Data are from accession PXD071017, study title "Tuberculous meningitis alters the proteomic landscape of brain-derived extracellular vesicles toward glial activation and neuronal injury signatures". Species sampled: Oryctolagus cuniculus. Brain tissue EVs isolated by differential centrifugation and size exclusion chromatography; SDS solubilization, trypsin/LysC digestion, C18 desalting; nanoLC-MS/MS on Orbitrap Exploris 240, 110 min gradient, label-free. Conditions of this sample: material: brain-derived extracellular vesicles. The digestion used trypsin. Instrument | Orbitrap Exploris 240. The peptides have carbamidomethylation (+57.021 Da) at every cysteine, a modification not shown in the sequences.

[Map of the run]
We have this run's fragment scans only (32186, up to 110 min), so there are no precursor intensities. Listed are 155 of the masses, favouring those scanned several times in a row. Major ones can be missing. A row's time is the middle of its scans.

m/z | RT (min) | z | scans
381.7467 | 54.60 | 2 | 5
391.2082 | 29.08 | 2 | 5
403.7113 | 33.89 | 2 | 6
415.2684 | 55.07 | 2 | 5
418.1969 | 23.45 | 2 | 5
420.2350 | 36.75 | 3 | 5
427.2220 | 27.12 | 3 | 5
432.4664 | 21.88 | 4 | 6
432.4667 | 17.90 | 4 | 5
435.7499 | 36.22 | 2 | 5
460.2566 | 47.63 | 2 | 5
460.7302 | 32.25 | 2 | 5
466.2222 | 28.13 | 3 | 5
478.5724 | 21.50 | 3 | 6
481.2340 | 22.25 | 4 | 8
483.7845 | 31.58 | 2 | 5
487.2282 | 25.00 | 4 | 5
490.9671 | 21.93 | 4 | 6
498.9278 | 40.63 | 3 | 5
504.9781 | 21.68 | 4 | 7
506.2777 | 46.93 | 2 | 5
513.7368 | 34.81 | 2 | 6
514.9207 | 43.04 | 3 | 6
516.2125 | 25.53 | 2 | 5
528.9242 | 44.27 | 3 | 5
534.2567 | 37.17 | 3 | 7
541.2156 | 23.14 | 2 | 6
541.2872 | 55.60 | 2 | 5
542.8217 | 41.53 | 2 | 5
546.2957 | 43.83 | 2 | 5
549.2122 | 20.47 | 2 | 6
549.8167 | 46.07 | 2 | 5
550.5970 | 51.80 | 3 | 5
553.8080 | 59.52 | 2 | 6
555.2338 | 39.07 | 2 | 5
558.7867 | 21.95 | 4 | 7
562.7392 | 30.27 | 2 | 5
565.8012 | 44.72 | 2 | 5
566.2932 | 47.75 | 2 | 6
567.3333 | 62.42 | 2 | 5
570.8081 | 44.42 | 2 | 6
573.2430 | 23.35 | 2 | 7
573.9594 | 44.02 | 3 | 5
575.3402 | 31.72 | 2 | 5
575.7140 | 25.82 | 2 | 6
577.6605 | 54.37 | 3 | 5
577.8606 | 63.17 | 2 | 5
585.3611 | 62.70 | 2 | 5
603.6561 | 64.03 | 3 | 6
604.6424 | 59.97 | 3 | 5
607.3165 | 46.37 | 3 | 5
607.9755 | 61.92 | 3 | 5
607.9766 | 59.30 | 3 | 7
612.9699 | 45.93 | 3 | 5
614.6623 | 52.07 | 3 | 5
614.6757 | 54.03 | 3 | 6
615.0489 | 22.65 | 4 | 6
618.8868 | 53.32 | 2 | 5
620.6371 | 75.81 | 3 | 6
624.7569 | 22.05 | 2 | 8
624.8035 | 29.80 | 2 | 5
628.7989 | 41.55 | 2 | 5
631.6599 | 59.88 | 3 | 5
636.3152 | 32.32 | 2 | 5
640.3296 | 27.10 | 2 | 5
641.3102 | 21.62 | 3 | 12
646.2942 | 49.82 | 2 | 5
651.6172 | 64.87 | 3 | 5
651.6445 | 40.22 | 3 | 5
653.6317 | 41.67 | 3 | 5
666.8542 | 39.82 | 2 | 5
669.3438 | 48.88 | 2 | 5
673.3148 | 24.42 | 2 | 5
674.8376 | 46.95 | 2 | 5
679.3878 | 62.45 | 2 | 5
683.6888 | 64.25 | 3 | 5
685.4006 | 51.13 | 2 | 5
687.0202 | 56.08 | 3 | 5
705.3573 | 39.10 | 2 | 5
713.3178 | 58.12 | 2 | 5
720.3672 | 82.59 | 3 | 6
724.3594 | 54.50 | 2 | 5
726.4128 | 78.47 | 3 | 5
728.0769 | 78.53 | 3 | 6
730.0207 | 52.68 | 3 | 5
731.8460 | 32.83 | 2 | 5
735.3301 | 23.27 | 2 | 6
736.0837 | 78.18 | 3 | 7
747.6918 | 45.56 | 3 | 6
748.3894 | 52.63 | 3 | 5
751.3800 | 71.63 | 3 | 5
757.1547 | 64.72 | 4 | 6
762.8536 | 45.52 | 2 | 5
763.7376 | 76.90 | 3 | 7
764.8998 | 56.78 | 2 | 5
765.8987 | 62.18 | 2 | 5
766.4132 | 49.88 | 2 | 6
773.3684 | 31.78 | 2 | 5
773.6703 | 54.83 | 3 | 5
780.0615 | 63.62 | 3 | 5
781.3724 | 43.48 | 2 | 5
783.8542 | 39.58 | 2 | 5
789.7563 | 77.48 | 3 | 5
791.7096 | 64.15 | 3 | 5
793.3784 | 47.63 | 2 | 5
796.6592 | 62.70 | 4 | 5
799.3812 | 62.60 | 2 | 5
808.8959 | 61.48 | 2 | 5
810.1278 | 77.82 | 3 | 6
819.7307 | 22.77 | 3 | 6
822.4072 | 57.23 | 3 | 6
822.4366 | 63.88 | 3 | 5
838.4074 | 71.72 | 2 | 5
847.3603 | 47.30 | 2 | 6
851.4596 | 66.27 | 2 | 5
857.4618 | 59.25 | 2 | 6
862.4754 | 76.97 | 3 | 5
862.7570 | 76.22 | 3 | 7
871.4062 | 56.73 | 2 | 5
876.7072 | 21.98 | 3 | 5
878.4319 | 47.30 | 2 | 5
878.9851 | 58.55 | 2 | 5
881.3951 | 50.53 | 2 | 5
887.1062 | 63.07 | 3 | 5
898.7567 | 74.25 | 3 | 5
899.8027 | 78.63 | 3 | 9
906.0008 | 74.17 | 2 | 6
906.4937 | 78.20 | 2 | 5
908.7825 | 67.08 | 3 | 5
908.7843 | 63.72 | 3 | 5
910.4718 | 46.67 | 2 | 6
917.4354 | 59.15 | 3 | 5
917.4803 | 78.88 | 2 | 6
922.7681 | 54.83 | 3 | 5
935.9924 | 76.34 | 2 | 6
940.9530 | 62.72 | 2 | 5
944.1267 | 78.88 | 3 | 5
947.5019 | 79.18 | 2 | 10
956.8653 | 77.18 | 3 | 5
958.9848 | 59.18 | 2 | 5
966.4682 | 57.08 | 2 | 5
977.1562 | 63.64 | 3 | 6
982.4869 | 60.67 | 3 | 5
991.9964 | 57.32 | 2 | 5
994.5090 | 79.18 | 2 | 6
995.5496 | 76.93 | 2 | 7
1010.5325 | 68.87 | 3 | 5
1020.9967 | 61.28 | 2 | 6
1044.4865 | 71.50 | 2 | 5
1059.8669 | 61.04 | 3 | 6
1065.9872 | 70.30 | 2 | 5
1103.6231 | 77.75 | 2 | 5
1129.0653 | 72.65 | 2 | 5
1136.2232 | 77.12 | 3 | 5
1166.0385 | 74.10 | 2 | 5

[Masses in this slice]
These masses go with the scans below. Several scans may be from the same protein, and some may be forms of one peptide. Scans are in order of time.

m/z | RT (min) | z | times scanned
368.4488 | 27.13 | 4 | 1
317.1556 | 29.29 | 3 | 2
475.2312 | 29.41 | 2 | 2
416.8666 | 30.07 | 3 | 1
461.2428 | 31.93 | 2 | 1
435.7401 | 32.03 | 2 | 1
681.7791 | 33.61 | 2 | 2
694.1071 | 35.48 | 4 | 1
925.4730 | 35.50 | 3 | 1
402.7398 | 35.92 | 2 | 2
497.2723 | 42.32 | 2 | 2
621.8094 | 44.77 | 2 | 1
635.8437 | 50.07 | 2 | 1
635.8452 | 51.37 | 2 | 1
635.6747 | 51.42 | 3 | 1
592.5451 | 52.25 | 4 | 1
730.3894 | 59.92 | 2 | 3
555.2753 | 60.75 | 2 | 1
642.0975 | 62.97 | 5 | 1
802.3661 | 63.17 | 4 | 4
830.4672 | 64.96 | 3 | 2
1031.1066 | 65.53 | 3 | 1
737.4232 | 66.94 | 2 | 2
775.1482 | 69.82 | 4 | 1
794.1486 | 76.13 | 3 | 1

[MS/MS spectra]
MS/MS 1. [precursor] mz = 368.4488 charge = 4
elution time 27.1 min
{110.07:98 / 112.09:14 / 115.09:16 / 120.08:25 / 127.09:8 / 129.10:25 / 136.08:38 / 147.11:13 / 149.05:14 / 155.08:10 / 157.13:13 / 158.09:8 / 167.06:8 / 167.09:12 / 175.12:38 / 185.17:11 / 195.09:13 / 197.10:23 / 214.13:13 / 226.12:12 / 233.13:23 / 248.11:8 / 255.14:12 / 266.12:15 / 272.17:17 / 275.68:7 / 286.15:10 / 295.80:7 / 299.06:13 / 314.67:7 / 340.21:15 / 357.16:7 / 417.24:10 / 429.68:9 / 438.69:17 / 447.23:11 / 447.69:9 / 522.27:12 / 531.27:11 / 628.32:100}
Peak annotations: [(175.12, "y1"), (272.17, "y2"), (531.27, "y4"), (628.32, "y5"), (314.67, "y5^2+"), (447.23, "y8^2+"), (214.13, "b2"), (233.13, "b5^2+"), (158.09, "y1-NH3"), (255.14, "y2-NH3"), (197.10, "b2-NH3"), (127.09, "internal PG-CO"), (155.08, "internal PG"), (167.09, "internal GH-CO"), (195.09, "internal GH"), (226.12, "internal PQ"), (266.12, "internal AGH"), (357.16, "internal PQM"), (110.07, "Imm-H"), (112.09, "Imm-R-NH3")]
Best match: GRPGPLAGHPQMPR (prob. 0.99)
Protein: Protein transport protein Sec31A (SEC31A, U3KNE3)

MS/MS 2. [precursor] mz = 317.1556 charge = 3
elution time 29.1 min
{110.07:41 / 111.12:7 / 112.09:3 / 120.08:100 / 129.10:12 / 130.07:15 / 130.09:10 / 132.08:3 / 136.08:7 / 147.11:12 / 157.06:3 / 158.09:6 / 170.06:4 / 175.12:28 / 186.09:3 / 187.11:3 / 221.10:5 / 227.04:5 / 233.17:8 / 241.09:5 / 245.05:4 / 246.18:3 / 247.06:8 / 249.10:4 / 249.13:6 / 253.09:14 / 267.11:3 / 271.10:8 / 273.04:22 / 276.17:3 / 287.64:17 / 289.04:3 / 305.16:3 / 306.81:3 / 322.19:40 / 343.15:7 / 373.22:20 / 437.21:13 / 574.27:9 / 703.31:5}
Peak annotations: [(175.12, "y1"), (322.19, "y2"), (437.21, "y3"), (574.27, "y4"), (287.64, "y4^2+"), (703.31, "y5"), (158.09, "y1-NH3"), (305.16, "y2-NH3"), (343.15, "y5-H2O^2+"), (253.09, "internal HD"), (267.11, "internal EH"), (110.07, "Imm-H"), (112.09, "Imm-R-NH3"), (120.08, "Imm-F")]
Best match: VFEHDFR (prob. 0.99)
Protein: Versican core protein (VCAN, G1SHX8)

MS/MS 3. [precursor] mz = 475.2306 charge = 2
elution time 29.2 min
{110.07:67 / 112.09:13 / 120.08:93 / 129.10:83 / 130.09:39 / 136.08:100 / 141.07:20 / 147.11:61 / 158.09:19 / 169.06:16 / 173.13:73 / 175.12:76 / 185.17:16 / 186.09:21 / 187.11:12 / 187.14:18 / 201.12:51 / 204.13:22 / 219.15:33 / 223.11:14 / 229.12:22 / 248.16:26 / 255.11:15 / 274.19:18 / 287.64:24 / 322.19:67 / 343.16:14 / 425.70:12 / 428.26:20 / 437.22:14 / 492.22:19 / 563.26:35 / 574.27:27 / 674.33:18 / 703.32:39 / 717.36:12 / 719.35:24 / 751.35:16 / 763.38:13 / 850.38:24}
Same neutral mass as scan 2, in a different charge state and at about the same time. The peaks in common include scan 2's y1, y2, y3, y4, y4^2+ and y5.
Peak annotations: [(175.12, "y1"), (322.19, "y2"), (437.22, "y3"), (574.27, "y4"), (287.64, "y4^2+"), (703.32, "y5"), (850.38, "y6"), (425.70, "y6^2+"), (158.09, "y1-NH3"), (343.16, "y5-H2O^2+"), (219.15, "a2"), (110.07, "Imm-H"), (112.09, "Imm-R-NH3"), (120.08, "Imm-F")]
Best match: VFEHDFR (prob. 0.99)
Protein: Versican core protein (VCAN, G1SHX8)

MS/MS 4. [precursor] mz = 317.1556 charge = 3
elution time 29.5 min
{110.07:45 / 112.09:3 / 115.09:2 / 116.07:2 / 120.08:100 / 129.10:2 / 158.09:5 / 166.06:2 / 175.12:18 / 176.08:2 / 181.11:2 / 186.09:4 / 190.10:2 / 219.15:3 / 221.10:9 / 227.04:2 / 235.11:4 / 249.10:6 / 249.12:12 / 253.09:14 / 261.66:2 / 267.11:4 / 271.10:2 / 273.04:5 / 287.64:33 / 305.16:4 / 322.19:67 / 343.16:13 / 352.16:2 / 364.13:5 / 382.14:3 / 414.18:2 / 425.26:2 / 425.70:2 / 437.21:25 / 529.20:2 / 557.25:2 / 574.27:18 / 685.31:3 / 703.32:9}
Same precursor as scan 2 and at about the same time. The peaks in common include that scan's y1, y2, y3, y4, y4^2+ and y5.
Peak annotations: [(175.12, "y1"), (322.19, "y2"), (437.21, "y3"), (574.27, "y4"), (287.64, "y4^2+"), (703.32, "y5"), (352.16, "y5^2+"), (425.70, "y6^2+"), (158.09, "y1-NH3"), (305.16, "y2-NH3"), (557.25, "y4-NH3"), (685.31, "y5-H2O"), (343.16, "y5-H2O^2+"), (219.15, "a2"), (249.10, "internal EH-H2O"), (253.09, "internal HD"), (267.11, "internal EH"), (414.18, "internal FEH"), (529.20, "internal FEHD"), (110.07, "Imm-H"), (112.09, "Imm-R-NH3"), (120.08, "Imm-F")]
Best match: VFEHDFR (prob. 0.99)
Protein: Versican core protein (VCAN, G1SHX8)

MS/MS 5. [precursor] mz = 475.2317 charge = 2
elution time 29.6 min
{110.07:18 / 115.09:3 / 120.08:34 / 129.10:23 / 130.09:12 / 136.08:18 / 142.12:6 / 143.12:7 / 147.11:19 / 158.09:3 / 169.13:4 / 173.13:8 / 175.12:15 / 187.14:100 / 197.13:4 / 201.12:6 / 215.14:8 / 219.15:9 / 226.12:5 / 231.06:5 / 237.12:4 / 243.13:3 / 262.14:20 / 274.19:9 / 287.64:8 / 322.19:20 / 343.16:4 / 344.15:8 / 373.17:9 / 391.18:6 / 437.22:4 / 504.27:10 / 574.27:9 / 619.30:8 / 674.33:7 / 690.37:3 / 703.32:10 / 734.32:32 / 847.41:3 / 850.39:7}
The same precursor as scan 3 and at about the same time. Recurring here: scan 3's y1, y2, y3, y4, y4^2+, y5 and y6.
Peak annotations: [(175.12, "y1"), (322.19, "y2"), (437.22, "y3"), (574.27, "y4"), (287.64, "y4^2+"), (703.32, "y5"), (850.39, "y6"), (158.09, "y1-NH3"), (343.16, "y5-H2O^2+"), (219.15, "a2"), (110.07, "Imm-H"), (120.08, "Imm-F")]
Best match: VFEHDFR (prob. 0.99)
Protein: Versican core protein (VCAN, G1SHX8)
Likely interfering peptide: TIDDLEDK, 2+, precursor 474.73. Ions: y1 147.11, b2 215.14, y2 262.14, y3 391.18, y4 504.27, y5 619.30, y6 734.32, y7 847.41

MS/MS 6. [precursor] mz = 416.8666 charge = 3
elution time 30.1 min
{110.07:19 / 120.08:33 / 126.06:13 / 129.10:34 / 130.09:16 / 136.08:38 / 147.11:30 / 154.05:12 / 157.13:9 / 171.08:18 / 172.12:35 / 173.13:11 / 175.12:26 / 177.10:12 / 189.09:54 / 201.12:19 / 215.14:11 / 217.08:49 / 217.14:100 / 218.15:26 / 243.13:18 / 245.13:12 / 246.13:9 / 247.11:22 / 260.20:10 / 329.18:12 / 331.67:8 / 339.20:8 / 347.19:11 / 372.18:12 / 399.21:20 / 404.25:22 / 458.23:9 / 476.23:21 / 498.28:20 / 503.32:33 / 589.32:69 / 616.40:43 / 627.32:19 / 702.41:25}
Peak annotations: [(175.12, "y1"), (399.21, "y3"), (498.28, "y4"), (627.32, "y5"), (110.07, "Imm-H"), (136.08, "Imm-Y")]
Best match: EYTDLEVSHR (prob. 0.90)
Protein: Reticulon (RTN4, G1T2I5)

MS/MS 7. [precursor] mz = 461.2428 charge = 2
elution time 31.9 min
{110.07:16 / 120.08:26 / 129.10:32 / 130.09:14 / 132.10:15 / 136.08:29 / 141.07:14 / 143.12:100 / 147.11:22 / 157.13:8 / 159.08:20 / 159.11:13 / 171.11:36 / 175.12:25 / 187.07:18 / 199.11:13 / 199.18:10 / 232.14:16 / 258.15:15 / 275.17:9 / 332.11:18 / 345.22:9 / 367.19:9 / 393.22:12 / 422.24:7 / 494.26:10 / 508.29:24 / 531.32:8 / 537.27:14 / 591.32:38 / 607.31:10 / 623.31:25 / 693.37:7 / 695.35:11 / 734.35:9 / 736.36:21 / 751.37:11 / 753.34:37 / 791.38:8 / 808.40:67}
Peak annotations: [(175.12, "y1"), (232.14, "y2"), (345.22, "y3"), (508.29, "y4"), (623.31, "y5"), (751.37, "y6"), (808.40, "y7"), (171.11, "b2"), (734.35, "y6-NH3"), (367.19, "y6-H2O^2+"), (791.38, "y7-NH3"), (143.12, "a2"), (136.08, "Imm-Y")]
Best match: IGQDYIGR (prob. 0.99)
Protein: Versican core protein (VCAN, G1SHX8)

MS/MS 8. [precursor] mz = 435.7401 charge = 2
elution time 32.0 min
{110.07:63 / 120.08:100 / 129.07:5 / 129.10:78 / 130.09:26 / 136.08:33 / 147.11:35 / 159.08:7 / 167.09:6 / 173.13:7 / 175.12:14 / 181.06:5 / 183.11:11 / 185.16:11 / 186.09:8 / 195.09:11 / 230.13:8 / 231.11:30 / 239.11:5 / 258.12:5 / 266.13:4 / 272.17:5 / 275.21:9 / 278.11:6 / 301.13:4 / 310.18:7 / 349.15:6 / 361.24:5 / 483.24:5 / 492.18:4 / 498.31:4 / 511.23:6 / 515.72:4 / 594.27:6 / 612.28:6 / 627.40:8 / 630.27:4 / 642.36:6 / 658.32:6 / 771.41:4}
Peak annotations: [(147.11, "y1"), (310.18, "y2"), (658.32, "y5"), (771.41, "y6"), (129.10, "y1-H2O"), (130.09, "y1-NH3"), (185.16, "a2"), (349.15, "internal NYA"), (136.08, "Imm-Y")]
Best match: VLNYAYK (prob. 0.98)
Protein: Malic enzyme (ME3, A0A5F9CQD6)

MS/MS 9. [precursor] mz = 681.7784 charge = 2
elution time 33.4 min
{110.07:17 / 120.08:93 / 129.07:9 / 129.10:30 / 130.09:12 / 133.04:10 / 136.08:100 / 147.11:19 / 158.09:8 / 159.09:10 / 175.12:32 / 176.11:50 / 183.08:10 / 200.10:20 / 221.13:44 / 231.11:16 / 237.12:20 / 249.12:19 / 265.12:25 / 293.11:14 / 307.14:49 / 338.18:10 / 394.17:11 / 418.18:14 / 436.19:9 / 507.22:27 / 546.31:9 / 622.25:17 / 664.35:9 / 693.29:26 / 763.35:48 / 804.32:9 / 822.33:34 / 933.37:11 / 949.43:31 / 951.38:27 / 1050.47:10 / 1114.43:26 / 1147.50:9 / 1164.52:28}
Peak annotations: [(147.11, "y1"), (307.14, "y2"), (436.19, "y3"), (507.22, "y4"), (622.25, "y5"), (693.29, "y6"), (822.33, "y7"), (951.38, "y8"), (1114.43, "y9"), (249.12, "b2"), (129.10, "y1-H2O"), (130.09, "y1-NH3"), (418.18, "y3-H2O"), (804.32, "y7-H2O"), (933.37, "y8-H2O"), (231.11, "b2-H2O"), (394.17, "b3-H2O"), (221.13, "a2"), (237.12, "internal TY-CO"), (265.12, "internal TY"), (293.11, "internal YE"), (120.08, "Imm-F"), (133.04, "Imm-C(cam)"), (136.08, "Imm-Y")]
Best match: FTYEEADAECK (prob. 0.99)
Protein: Versican core protein (VCAN, G1SHX8)

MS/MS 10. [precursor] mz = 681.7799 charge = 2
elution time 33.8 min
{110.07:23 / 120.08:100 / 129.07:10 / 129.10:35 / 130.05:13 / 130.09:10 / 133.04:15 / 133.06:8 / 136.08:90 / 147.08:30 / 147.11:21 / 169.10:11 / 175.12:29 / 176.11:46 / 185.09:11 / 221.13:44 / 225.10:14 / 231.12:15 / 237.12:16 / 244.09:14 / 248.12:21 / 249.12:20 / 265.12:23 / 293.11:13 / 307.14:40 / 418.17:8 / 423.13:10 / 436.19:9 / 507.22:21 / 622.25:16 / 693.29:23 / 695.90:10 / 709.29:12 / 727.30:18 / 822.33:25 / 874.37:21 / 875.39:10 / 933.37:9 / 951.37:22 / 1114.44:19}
The same precursor as scan 9 and at about the same time. Shared peaks include that scan's y2, y3, y4, y5, y6, y7, y8 and y9.
Peak annotations: [(147.11, "y1"), (307.14, "y2"), (436.19, "y3"), (507.22, "y4"), (622.25, "y5"), (693.29, "y6"), (822.33, "y7"), (951.37, "y8"), (1114.44, "y9"), (249.12, "b2"), (129.10, "y1-H2O"), (130.09, "y1-NH3"), (418.17, "y3-H2O"), (933.37, "y8-H2O"), (221.13, "a2"), (237.12, "internal TY-CO"), (265.12, "internal TY"), (293.11, "internal YE"), (120.08, "Imm-F"), (133.04, "Imm-C(cam)"), (136.08, "Imm-Y")]
Best match: FTYEEADAECK (prob. 0.99)
Protein: Versican core protein (VCAN, G1SHX8)

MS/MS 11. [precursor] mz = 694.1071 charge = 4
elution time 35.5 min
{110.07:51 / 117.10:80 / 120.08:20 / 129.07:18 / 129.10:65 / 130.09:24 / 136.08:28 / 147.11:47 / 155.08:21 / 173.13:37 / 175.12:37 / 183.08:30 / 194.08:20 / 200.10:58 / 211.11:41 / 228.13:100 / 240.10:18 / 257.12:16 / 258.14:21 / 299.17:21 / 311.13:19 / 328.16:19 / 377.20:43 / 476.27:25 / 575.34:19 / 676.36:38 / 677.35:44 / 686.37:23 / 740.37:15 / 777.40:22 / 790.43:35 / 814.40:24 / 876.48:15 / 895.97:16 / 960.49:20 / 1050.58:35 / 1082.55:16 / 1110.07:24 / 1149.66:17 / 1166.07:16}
Peak annotations: [(147.11, "y1"), (377.20, "y3"), (476.27, "y4"), (575.34, "y5"), (790.43, "y7"), (1050.58, "y9"), (1149.66, "y10"), (1110.07, "y19^2+"), (740.37, "y19^3+"), (228.13, "b2"), (299.17, "b3"), (129.10, "y1-H2O"), (130.09, "y1-NH3"), (258.14, "y2-H2O"), (686.37, "y6-NH3"), (895.97, "y15-NH3^2+"), (211.11, "b2-NH3"), (155.08, "internal GP"), (200.10, "internal QA"), (257.12, "internal QQ"), (328.16, "internal QAQ"), (110.07, "Imm-H"), (120.08, "Imm-F")]
Best match: VQAQQGPEQQQQHHVFISQVVTEK (prob. 0.90)
Protein: Protein transport protein Sec31A (SEC31A, U3KNE3)

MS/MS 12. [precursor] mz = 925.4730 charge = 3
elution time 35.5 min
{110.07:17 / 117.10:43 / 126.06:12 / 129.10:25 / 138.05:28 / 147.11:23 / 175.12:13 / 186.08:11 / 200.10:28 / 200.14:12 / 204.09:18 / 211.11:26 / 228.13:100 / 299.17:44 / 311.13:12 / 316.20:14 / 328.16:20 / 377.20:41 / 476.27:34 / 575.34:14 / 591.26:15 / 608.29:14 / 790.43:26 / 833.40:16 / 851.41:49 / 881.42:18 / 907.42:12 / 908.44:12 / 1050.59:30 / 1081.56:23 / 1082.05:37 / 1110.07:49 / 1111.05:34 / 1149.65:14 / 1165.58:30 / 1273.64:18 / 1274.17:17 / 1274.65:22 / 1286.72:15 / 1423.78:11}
Peak annotations: [(147.11, "y1"), (377.20, "y3"), (476.27, "y4"), (575.34, "y5"), (790.43, "y7"), (1050.59, "y9"), (1149.65, "y10"), (1286.72, "y11"), (1423.78, "y12"), (1081.56, "y18^2+"), (1110.07, "y19^2+"), (1273.64, "y22^2+"), (228.13, "b2"), (299.17, "b3"), (129.10, "y1-H2O"), (1165.58, "y20-NH3^2+"), (211.11, "b2-NH3"), (200.14, "a2"), (200.10, "internal QA"), (328.16, "internal QAQ"), (110.07, "Imm-H")]
Best match: VQAQQGPEQQQQHHVFISQVVTEK picked at isotope +1 (prob. 0.99)
Protein: Protein transport protein Sec31A (SEC31A, U3KNE3)

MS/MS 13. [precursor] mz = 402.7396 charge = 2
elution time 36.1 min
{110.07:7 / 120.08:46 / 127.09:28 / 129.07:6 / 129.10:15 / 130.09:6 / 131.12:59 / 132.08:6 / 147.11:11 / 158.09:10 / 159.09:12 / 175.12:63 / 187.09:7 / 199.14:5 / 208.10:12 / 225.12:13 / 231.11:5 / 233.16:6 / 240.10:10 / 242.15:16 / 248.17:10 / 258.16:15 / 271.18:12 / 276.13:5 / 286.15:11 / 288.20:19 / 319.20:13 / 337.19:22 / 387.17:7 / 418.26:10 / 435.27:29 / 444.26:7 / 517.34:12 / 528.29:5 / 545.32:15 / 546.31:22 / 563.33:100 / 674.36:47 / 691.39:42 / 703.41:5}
Peak annotations: [(175.12, "y1"), (288.20, "y2"), (435.27, "y3"), (563.33, "y5"), (129.07, "b2"), (242.15, "b3"), (158.09, "y1-NH3"), (271.18, "y2-NH3"), (546.31, "y5-NH3"), (276.13, "internal AGF"), (120.08, "Imm-F")]
Best match: GALAGFLR (prob. 0.80)
Protein: 72 kDa type IV collagenase (MMP2, P50757), if the peptide is right

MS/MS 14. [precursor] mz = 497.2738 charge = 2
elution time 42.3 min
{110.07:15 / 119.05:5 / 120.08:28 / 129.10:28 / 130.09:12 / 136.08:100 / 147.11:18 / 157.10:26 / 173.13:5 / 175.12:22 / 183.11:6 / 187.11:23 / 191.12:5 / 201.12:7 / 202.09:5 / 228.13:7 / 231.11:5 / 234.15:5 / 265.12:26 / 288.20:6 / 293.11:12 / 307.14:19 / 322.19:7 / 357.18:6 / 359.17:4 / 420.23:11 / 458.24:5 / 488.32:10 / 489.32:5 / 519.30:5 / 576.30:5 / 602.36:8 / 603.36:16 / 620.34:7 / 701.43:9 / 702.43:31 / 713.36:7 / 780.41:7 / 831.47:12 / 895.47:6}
Peak annotations: [(175.12, "y1"), (288.20, "y2"), (488.32, "y4"), (602.36, "y5"), (701.43, "y6"), (293.11, "b2"), (265.12, "a2"), (136.08, "Imm-Y")]
Best match: YEVNSLIR (prob. 0.99)
Protein: Versican core protein (VCAN, G1SHX8)
Likely interfering peptide: VGAFTVICK, 2+, precursor 497.77. Ions: y1 147.11, b2 157.10, b3 228.13, y2 307.14, y3 420.23, y4 519.30, y5 620.34, y8 895.47

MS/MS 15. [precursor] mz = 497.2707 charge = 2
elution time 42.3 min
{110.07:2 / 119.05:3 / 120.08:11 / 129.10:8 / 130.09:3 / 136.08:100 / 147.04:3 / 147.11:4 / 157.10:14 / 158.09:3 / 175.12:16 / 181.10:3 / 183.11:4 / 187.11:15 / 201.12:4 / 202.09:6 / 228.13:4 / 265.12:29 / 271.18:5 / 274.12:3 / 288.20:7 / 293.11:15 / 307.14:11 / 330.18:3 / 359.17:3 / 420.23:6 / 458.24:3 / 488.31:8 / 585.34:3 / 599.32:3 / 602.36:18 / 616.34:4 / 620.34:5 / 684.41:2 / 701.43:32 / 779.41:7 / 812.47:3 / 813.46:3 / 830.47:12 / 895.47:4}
The same precursor as scan 14 and at about the same time. Recurring here: that scan's b2, y1, y2, y5 and y6.
Peak annotations: [(175.12, "y1"), (288.20, "y2"), (602.36, "y5"), (701.43, "y6"), (830.47, "y7"), (293.11, "b2"), (158.09, "y1-NH3"), (271.18, "y2-NH3"), (585.34, "y5-NH3"), (684.41, "y6-NH3"), (812.47, "y7-H2O"), (813.46, "y7-NH3"), (265.12, "a2"), (183.11, "internal SL-H2O"), (201.12, "internal SL"), (136.08, "Imm-Y")]
Best match: YEVNSLIR (prob. 0.99)
Protein: Versican core protein (VCAN, G1SHX8)
Likely interfering peptide: VGAFTVICK, 2+, precursor 497.77. Ions: y1 147.11, b2 157.10, b3 228.13, y2 307.14, y3 420.23, y5 620.34, y8 895.47

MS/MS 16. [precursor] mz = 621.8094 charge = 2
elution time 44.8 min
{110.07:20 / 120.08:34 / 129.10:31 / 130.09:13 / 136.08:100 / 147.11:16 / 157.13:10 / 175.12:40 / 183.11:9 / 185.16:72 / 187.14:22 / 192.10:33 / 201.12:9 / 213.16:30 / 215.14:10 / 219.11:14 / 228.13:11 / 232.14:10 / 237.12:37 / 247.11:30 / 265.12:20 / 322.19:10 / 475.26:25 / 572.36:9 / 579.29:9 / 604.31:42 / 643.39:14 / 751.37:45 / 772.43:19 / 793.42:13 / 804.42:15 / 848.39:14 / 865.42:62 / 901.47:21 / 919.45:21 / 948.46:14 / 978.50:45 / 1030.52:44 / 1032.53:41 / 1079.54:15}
Peak annotations: [(175.12, "y1"), (475.26, "y4"), (604.31, "y5"), (751.37, "y6"), (865.42, "y7"), (978.50, "y8"), (1079.54, "y9"), (265.12, "b2"), (848.39, "y7-NH3"), (247.11, "b2-H2O"), (237.12, "a2"), (187.14, "internal TL-CO"), (215.14, "internal TL"), (228.13, "internal LN"), (120.08, "Imm-F"), (136.08, "Imm-Y")]
Best match: YTLNFETAQR (prob. 0.99)
Protein: Versican core protein (VCAN, G1SHX8)

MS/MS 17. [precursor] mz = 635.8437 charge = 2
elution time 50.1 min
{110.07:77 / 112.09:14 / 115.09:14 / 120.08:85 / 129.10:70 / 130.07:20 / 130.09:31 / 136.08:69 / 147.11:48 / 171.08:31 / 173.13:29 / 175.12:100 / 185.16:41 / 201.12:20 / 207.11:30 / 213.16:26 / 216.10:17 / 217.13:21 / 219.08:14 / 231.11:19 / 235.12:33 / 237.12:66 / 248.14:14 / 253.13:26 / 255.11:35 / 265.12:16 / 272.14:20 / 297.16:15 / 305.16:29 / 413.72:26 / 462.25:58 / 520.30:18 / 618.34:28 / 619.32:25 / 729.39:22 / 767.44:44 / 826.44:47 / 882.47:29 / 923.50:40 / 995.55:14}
Peak annotations: [(175.12, "y1"), (729.39, "y7"), (826.44, "y8"), (413.72, "y8^2+"), (923.50, "y9"), (462.25, "y9^2+"), (207.11, "a2"), (112.09, "Imm-R-NH3"), (120.08, "Imm-F")]
Best match: SFLPPGPTEGLR (prob. 0.90)
Protein: Methylosome subunit pICln (CLNS1A, G1THY2)

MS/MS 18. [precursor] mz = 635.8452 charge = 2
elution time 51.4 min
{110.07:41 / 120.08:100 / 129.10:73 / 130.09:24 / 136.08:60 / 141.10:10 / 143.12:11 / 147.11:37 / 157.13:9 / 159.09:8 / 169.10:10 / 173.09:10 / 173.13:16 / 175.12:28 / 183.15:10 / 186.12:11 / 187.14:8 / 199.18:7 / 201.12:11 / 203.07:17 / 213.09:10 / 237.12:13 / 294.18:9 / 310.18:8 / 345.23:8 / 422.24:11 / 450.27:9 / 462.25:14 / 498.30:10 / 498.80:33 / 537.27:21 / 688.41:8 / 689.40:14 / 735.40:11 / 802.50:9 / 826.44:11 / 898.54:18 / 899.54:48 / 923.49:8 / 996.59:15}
The same precursor as scan 17. The peaks in common include scan 17's y1, y8, y9 and y9^2+.
Peak annotations: [(175.12, "y1"), (345.23, "y3"), (826.44, "y8"), (923.49, "y9"), (462.25, "y9^2+"), (120.08, "Imm-F")]
Best match: SFLPPGPTEGLR (prob. 0.90)
Protein: Methylosome subunit pICln (CLNS1A, G1THY2)

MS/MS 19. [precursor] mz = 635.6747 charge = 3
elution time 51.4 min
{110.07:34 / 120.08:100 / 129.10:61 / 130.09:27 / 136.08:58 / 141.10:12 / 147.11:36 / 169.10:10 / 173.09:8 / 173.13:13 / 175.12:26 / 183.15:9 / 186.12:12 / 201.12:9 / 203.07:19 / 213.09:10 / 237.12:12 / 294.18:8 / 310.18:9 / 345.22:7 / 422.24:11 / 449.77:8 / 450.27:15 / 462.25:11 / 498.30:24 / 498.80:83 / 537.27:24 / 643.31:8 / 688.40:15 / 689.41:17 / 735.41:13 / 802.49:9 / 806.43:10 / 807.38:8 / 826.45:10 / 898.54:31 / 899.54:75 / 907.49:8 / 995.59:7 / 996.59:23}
Against scan 18, the neutral mass is about 634.33 Da heavier. The peaks in common include scan 18's y1, y3, y8 and y9^2+.
Peak annotations: [(175.12, "y1"), (345.22, "y3"), (826.45, "y8"), (462.25, "y9^2+"), (120.08, "Imm-F")]
Best match: MSFLRSFLPPGPTEGLR (prob. 0.75)
Protein: Methylosome subunit pICln (CLNS1A, G1THY2), if the peptide is right

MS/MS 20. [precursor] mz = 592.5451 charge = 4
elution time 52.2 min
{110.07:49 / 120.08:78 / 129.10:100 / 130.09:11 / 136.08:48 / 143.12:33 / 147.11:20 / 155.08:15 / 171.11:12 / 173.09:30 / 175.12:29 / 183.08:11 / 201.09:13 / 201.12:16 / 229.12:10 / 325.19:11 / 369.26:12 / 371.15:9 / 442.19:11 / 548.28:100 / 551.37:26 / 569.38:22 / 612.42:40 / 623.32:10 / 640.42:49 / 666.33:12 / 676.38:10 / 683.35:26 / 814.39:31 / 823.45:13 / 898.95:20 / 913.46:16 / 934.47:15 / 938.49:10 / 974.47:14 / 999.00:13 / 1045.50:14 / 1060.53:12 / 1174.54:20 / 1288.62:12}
Peak annotations: [(175.12, "y1"), (548.28, "y4"), (676.38, "y5"), (823.45, "y6"), (898.95, "y14^2+"), (934.47, "y15^2+"), (623.32, "y15^3+"), (999.00, "y16^2+"), (666.33, "y16^3+"), (201.09, "b2"), (183.08, "b2-H2O"), (173.09, "a2"), (143.12, "internal AV-CO"), (171.11, "internal AV"), (120.08, "Imm-F"), (136.08, "Imm-Y")]
Best match: EAAVEAPIREEYADFKPFER (prob. 0.90)
Protein: Reticulon (RTN4, G1T2I5)

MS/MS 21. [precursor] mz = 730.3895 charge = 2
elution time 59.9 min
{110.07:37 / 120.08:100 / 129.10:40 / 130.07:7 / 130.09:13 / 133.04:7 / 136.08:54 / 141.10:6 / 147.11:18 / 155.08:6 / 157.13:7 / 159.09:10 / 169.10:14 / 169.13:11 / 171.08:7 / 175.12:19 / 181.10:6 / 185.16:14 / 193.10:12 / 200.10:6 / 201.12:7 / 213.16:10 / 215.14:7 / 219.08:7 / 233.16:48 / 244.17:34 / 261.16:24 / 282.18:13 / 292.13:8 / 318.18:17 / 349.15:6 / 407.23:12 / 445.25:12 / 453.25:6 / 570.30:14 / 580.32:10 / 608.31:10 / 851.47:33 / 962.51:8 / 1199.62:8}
Peak annotations: [(147.11, "y1"), (244.17, "y2"), (407.23, "y3"), (570.30, "y4"), (851.47, "y7"), (1199.62, "y10"), (261.16, "b2"), (318.18, "b3"), (129.10, "y1-H2O"), (130.09, "y1-NH3"), (233.16, "a2"), (141.10, "internal PA-CO"), (169.10, "internal PA"), (282.18, "internal PAI"), (292.13, "internal YQ"), (349.15, "internal GYQ"), (445.25, "internal PAIY"), (608.31, "internal PAIYY"), (120.08, "Imm-F"), (136.08, "Imm-Y")]
Best match: LFGYQPAIYYPK (prob. 0.90)
Protein: NAD(P)H-hydrate epimerase (APOA1BP, G1TB49)

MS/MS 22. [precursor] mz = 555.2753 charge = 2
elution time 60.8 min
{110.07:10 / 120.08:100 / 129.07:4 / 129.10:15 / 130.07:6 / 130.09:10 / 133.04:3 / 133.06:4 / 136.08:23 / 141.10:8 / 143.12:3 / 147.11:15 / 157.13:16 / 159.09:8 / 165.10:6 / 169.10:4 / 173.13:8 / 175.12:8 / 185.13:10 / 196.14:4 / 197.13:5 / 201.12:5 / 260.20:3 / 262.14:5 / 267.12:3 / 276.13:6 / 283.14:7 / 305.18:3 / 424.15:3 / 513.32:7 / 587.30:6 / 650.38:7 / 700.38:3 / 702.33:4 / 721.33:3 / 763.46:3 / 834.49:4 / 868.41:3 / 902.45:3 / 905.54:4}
Peak annotations: [(147.11, "y1"), (262.14, "y2"), (721.33, "y5"), (868.41, "y6"), (129.10, "y1-H2O"), (130.09, "y1-NH3"), (120.08, "Imm-F"), (133.04, "Imm-C(cam)"), (159.09, "Imm-W")]
Best match: QLFCWLDK (prob. 0.50); alternatively QLFCWIDK (prob. 0.50)
Mass alone cannot separate the I and L versions.
Protein: Phosphatidylinositol transfer protein alpha isoform (PITPNA, P48738)

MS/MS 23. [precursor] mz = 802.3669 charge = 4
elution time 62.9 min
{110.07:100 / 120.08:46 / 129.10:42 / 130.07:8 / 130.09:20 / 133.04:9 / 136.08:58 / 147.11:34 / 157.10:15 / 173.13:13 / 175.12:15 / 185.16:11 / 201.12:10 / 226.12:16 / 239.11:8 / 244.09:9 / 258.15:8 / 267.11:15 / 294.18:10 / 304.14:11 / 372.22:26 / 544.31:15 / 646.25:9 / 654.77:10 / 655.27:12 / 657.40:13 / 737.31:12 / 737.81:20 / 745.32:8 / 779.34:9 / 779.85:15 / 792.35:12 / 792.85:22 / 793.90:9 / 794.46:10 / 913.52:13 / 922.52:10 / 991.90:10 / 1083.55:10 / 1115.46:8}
Peak annotations: [(147.11, "y1"), (372.22, "y3"), (544.31, "y5"), (657.40, "y6"), (794.46, "y7"), (129.10, "y1-H2O"), (130.09, "y1-NH3"), (258.15, "y2-NH3"), (304.14, "b3-H2O"), (157.10, "a2"), (226.12, "internal PQ"), (239.11, "internal HE-CO"), (267.11, "internal HE"), (110.07, "Imm-H"), (120.08, "Imm-F"), (133.04, "Imm-C(cam)"), (136.08, "Imm-Y")]
Best match: SPHETYDVYCYVDHLDGDVFHITAPQK (prob. 0.60)
Protein: Versican core protein (VCAN, G1SHX8), if the peptide is right

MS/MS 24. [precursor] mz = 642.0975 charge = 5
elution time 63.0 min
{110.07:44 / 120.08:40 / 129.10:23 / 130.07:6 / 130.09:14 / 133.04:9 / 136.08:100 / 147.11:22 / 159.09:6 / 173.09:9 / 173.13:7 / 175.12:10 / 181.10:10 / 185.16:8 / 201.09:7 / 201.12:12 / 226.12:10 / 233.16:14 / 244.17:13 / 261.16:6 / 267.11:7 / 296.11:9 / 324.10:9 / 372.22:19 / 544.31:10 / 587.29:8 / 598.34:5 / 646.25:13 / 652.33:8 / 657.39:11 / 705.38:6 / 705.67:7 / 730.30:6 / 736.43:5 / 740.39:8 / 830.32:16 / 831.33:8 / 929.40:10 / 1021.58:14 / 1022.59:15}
Peak annotations: [(147.11, "y1"), (372.22, "y3"), (544.31, "y5"), (657.39, "y6"), (652.33, "y17^3+"), (705.67, "y18^3+"), (929.40, "b8"), (129.10, "y1-H2O"), (130.09, "y1-NH3"), (1022.59, "y9-H2O"), (173.09, "internal TA"), (226.12, "internal PQ"), (267.11, "internal HE"), (296.11, "internal YC-CO"), (324.10, "internal YC"), (110.07, "Imm-H"), (120.08, "Imm-F"), (133.04, "Imm-C(cam)"), (136.08, "Imm-Y")]
Best match: SPHETYDVYCYVDHLDGDVFHITAPQK (prob. 0.90)
Protein: Versican core protein (VCAN, G1SHX8)

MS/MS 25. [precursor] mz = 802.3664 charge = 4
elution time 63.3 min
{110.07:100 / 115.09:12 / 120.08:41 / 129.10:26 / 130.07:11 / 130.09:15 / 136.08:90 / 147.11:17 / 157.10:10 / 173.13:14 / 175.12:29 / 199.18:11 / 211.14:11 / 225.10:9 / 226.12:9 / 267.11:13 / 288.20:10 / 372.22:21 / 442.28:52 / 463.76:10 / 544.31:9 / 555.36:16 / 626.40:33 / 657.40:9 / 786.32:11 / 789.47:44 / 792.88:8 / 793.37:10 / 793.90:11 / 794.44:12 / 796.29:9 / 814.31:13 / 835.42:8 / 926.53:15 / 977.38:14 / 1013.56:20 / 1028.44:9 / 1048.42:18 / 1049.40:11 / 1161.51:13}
The same neutral mass as scan 24, in a different charge state and at about the same time. Recurring here: that scan's y1, y3, y5 and y6.
Peak annotations: [(147.11, "y1"), (372.22, "y3"), (544.31, "y5"), (657.40, "y6"), (794.44, "y7"), (129.10, "y1-H2O"), (130.09, "y1-NH3"), (157.10, "a2"), (226.12, "internal PQ"), (267.11, "internal HE"), (110.07, "Imm-H"), (120.08, "Imm-F"), (136.08, "Imm-Y")]
Best match: SPHETYDVYCYVDHLDGDVFHITAPQK (prob. 0.60)
Protein: Versican core protein (VCAN, G1SHX8), if the peptide is right

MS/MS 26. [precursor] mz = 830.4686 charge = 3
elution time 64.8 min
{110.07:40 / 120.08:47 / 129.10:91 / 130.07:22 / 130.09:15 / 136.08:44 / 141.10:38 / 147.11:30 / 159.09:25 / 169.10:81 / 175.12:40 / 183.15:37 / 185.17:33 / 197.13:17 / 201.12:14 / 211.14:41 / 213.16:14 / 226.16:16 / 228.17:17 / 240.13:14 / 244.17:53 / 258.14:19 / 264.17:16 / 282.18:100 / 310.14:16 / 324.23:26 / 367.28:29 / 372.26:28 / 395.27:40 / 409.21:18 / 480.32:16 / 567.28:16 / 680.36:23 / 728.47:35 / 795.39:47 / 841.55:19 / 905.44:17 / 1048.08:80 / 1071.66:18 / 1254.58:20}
Peak annotations: [(147.11, "y1"), (244.17, "y2"), (372.26, "y3"), (728.47, "y7"), (841.55, "y8"), (1048.08, "y20^2+"), (169.10, "b2"), (282.18, "b3"), (395.27, "b4"), (129.10, "y1-H2O"), (130.09, "y1-NH3"), (226.16, "y2-H2O"), (264.17, "b3-H2O"), (141.10, "a2"), (183.15, "internal PL-CO"), (185.17, "internal IV-CO"), (201.12, "internal SI"), (211.14, "internal PL"), (213.16, "internal IV"), (228.17, "internal VK"), (240.13, "internal VSA-H2O"), (258.14, "internal VSA"), (310.14, "internal PPD"), (324.23, "internal PLL"), (409.21, "internal PPDV"), (567.28, "internal PPDVSA")]
Best match: APLLPPDVSALDTQTEIGSIVKPK (prob. 0.90)
Protein: Reticulon (RTN4, G1T2I5)

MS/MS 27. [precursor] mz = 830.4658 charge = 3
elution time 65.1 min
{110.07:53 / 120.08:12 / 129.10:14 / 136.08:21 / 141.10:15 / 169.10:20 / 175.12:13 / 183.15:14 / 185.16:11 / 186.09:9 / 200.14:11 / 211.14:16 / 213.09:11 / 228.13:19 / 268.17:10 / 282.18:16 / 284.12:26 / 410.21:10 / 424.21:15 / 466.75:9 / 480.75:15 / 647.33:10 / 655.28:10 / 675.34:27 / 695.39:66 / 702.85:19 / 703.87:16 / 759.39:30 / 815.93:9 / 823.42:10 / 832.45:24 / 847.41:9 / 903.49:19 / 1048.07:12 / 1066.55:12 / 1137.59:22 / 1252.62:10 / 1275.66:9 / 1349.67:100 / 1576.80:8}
Same precursor as scan 26 and at about the same time. The peaks in common include that scan's b2, b3 and y20^2+.
Peak annotations: [(1048.07, "y20^2+"), (169.10, "b2"), (282.18, "b3"), (129.10, "y1-H2O"), (141.10, "a2")]
Best match: APLLPPDVSALDTQTEIGSIVKPK (prob. 0.60)
Protein: Reticulon (RTN4, G1T2I5), if the peptide is right

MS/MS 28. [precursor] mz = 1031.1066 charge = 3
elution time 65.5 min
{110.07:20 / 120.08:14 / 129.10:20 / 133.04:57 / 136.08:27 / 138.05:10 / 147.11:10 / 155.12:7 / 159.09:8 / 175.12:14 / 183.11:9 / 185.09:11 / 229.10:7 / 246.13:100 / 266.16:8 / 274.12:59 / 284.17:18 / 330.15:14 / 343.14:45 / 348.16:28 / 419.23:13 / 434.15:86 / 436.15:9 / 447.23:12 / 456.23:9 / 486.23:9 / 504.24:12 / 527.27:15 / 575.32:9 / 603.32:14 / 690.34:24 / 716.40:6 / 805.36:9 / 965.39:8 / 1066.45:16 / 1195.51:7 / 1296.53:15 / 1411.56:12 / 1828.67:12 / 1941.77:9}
Peak annotations: [(147.11, "y1"), (284.17, "y2"), (527.27, "y4"), (690.34, "y5"), (805.36, "y6"), (965.39, "y7"), (1066.45, "y8"), (1296.53, "y10"), (1411.56, "y11"), (1941.77, "y15"), (274.12, "b2"), (434.15, "b3"), (129.10, "y1-H2O"), (266.16, "y2-H2O"), (133.04, "a1"), (246.13, "a2"), (185.09, "internal PS"), (330.15, "internal PSY-H2O"), (348.16, "internal PSY"), (419.23, "internal YVGV"), (447.23, "internal PSYV"), (504.24, "internal PSYVG"), (603.32, "internal PSYVGV"), (110.07, "Imm-H"), (136.08, "Imm-Y"), (159.09, "Imm-W")]
Best match: CLCLPSYVGVLCEQDTETCDYGWHK picked at isotope +1 (prob. 0.99)
Protein: Versican core protein (VCAN, G1SHX8)

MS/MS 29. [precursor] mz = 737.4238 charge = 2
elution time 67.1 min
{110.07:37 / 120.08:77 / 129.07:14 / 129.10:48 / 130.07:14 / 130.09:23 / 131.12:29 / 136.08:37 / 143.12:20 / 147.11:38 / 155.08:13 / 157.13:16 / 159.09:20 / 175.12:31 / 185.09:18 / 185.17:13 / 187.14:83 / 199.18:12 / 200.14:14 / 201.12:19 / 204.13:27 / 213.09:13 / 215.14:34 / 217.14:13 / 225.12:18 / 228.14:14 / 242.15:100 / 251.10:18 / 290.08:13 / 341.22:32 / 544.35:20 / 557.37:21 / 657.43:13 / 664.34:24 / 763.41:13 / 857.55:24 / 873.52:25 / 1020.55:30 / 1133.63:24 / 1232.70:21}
Peak annotations: [(147.11, "y1"), (204.13, "y2"), (664.34, "y6"), (763.41, "y7"), (1020.55, "y10"), (1133.63, "y11"), (1232.70, "y12"), (242.15, "b2"), (341.22, "b3"), (129.10, "y1-H2O"), (130.09, "y1-NH3"), (225.12, "b2-NH3")]
Best match: IQVLGSLVSLEMGK (prob. 0.95)
Protein: Alpha-aminoadipic semialdehyde dehydrogenase (ALDH7A1, G1SYS5)

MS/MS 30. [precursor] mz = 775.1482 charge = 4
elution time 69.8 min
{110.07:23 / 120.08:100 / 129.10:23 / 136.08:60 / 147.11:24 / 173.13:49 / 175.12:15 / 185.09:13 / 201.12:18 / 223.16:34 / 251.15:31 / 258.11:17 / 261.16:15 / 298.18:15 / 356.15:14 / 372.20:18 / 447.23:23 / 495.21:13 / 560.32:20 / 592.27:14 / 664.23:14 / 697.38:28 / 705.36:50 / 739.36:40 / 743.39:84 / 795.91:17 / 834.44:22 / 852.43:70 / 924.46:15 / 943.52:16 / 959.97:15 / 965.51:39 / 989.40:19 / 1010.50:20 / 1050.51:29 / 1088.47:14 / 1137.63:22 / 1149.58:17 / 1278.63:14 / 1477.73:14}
Peak annotations: [(175.12, "y1"), (447.23, "y4"), (560.32, "y5"), (697.38, "y6"), (834.44, "y7"), (1050.51, "y9"), (1149.58, "y10"), (1278.63, "y11"), (1477.73, "y13"), (739.36, "y13^2+"), (795.91, "y14^2+"), (924.46, "y16^2+"), (959.97, "y17^2+"), (1010.50, "y18^2+"), (251.15, "b2"), (592.27, "b5"), (705.36, "b6"), (852.43, "b7"), (965.51, "b8"), (223.16, "a2"), (173.13, "internal LS-CO"), (201.12, "internal LS"), (258.11, "internal EQ"), (110.07, "Imm-H"), (120.08, "Imm-F")]
Best match: HIPDEIFLLTAEQIAQEVSEHHLSQGR (prob. 0.99)
Protein: Malic enzyme (ME3, A0A5F9CQD6)

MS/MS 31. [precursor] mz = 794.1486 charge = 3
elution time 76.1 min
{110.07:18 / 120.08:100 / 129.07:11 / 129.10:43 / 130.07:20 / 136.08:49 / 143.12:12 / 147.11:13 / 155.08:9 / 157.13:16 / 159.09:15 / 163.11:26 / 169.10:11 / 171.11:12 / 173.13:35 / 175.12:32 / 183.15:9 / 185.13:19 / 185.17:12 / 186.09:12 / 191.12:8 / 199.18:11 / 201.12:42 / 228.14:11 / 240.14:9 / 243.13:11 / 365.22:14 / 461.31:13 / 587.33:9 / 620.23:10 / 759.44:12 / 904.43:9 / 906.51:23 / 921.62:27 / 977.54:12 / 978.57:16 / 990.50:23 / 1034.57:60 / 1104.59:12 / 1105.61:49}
Peak annotations: [(175.12, "y1"), (759.44, "y6"), (906.51, "y7"), (977.54, "y8"), (1034.57, "y9"), (1105.61, "y10"), (921.62, "b9"), (461.31, "b9^2+"), (185.17, "a2"), (228.14, "internal GVA"), (120.08, "Imm-F")]
Best match: LVKPTVIIGVAAIAGAFTEQILR (prob. 0.90)
Protein: Malic enzyme (ME3, A0A5F9CQD6)

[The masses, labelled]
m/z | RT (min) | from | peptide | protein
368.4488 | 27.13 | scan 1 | GRPGPLAGHPQMPR | SEC31A
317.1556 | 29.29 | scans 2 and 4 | VFEHDFR | VCAN
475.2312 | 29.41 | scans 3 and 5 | VFEHDFR | VCAN
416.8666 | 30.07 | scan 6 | EYTDLEVSHR | RTN4
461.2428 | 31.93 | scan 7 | IGQDYIGR | VCAN
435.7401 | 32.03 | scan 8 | VLNYAYK | ME3
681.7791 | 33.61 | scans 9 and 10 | FTYEEADAECK | VCAN
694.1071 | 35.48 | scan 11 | VQAQQGPEQQQQHHVFISQVVTEK | SEC31A
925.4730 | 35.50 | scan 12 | VQAQQGPEQQQQHHVFISQVVTEK picked at isotope +1 | SEC31A
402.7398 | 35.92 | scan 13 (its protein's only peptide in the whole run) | GALAGFLR (uncertain) | MMP2, if the peptide is right (rests on one peptide)
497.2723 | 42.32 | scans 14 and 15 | YEVNSLIR | VCAN
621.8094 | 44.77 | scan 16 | YTLNFETAQR | VCAN
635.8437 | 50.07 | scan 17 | SFLPPGPTEGLR | CLNS1A
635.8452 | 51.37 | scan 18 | SFLPPGPTEGLR | CLNS1A
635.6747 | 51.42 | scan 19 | MSFLRSFLPPGPTEGLR (uncertain) | CLNS1A, if the peptide is right
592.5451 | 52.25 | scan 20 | EAAVEAPIREEYADFKPFER | RTN4
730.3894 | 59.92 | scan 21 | LFGYQPAIYYPK | APOA1BP
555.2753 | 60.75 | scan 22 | QLFCWLDK (I or L uncertain) | PITPNA
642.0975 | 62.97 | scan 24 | SPHETYDVYCYVDHLDGDVFHITAPQK | VCAN
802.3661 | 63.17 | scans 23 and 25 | SPHETYDVYCYVDHLDGDVFHITAPQK (uncertain) | VCAN, if the peptide is right
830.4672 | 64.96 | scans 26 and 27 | APLLPPDVSALDTQTEIGSIVKPK | RTN4
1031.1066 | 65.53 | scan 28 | CLCLPSYVGVLCEQDTETCDYGWHK picked at isotope +1 | VCAN
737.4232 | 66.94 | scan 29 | IQVLGSLVSLEMGK | ALDH7A1
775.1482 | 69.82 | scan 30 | HIPDEIFLLTAEQIAQEVSEHHLSQGR | ME3
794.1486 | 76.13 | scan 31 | LVKPTVIIGVAAIAGAFTEQILR | ME3

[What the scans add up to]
- Scans 1, 11 and 12: 2 peptides of Protein transport protein Sec31A (SEC31A, U3KNE3). These scans cover residues 412-435 and 811-824 of its 1263 residues.
- Scans 2, 3, 4, 5, 7, 9, 10, 14, 15, 16, 24 and 28: 7 peptides of Versican core protein (VCAN, G1SHX8). These scans cover residues 146-153, 214-223, 287-324, 3228-3252, 3309-3315 and 3392-3399 of its 3473 residues. Scans 23 and 25 may belong here too.
- Scans 6, 20 and 26: 3 peptides of Reticulon (RTN4, G1T2I5). These scans cover residues 293-312, 808-817 and 866-889 of its 1110 residues. Scan 27 may belong here too.
- Scans 8, 30 and 31: 3 peptides of Malic enzyme (ME3, A0A5F9CQD6). These scans cover residues 405-427, 507-533 and 552-558 of its 585 residues.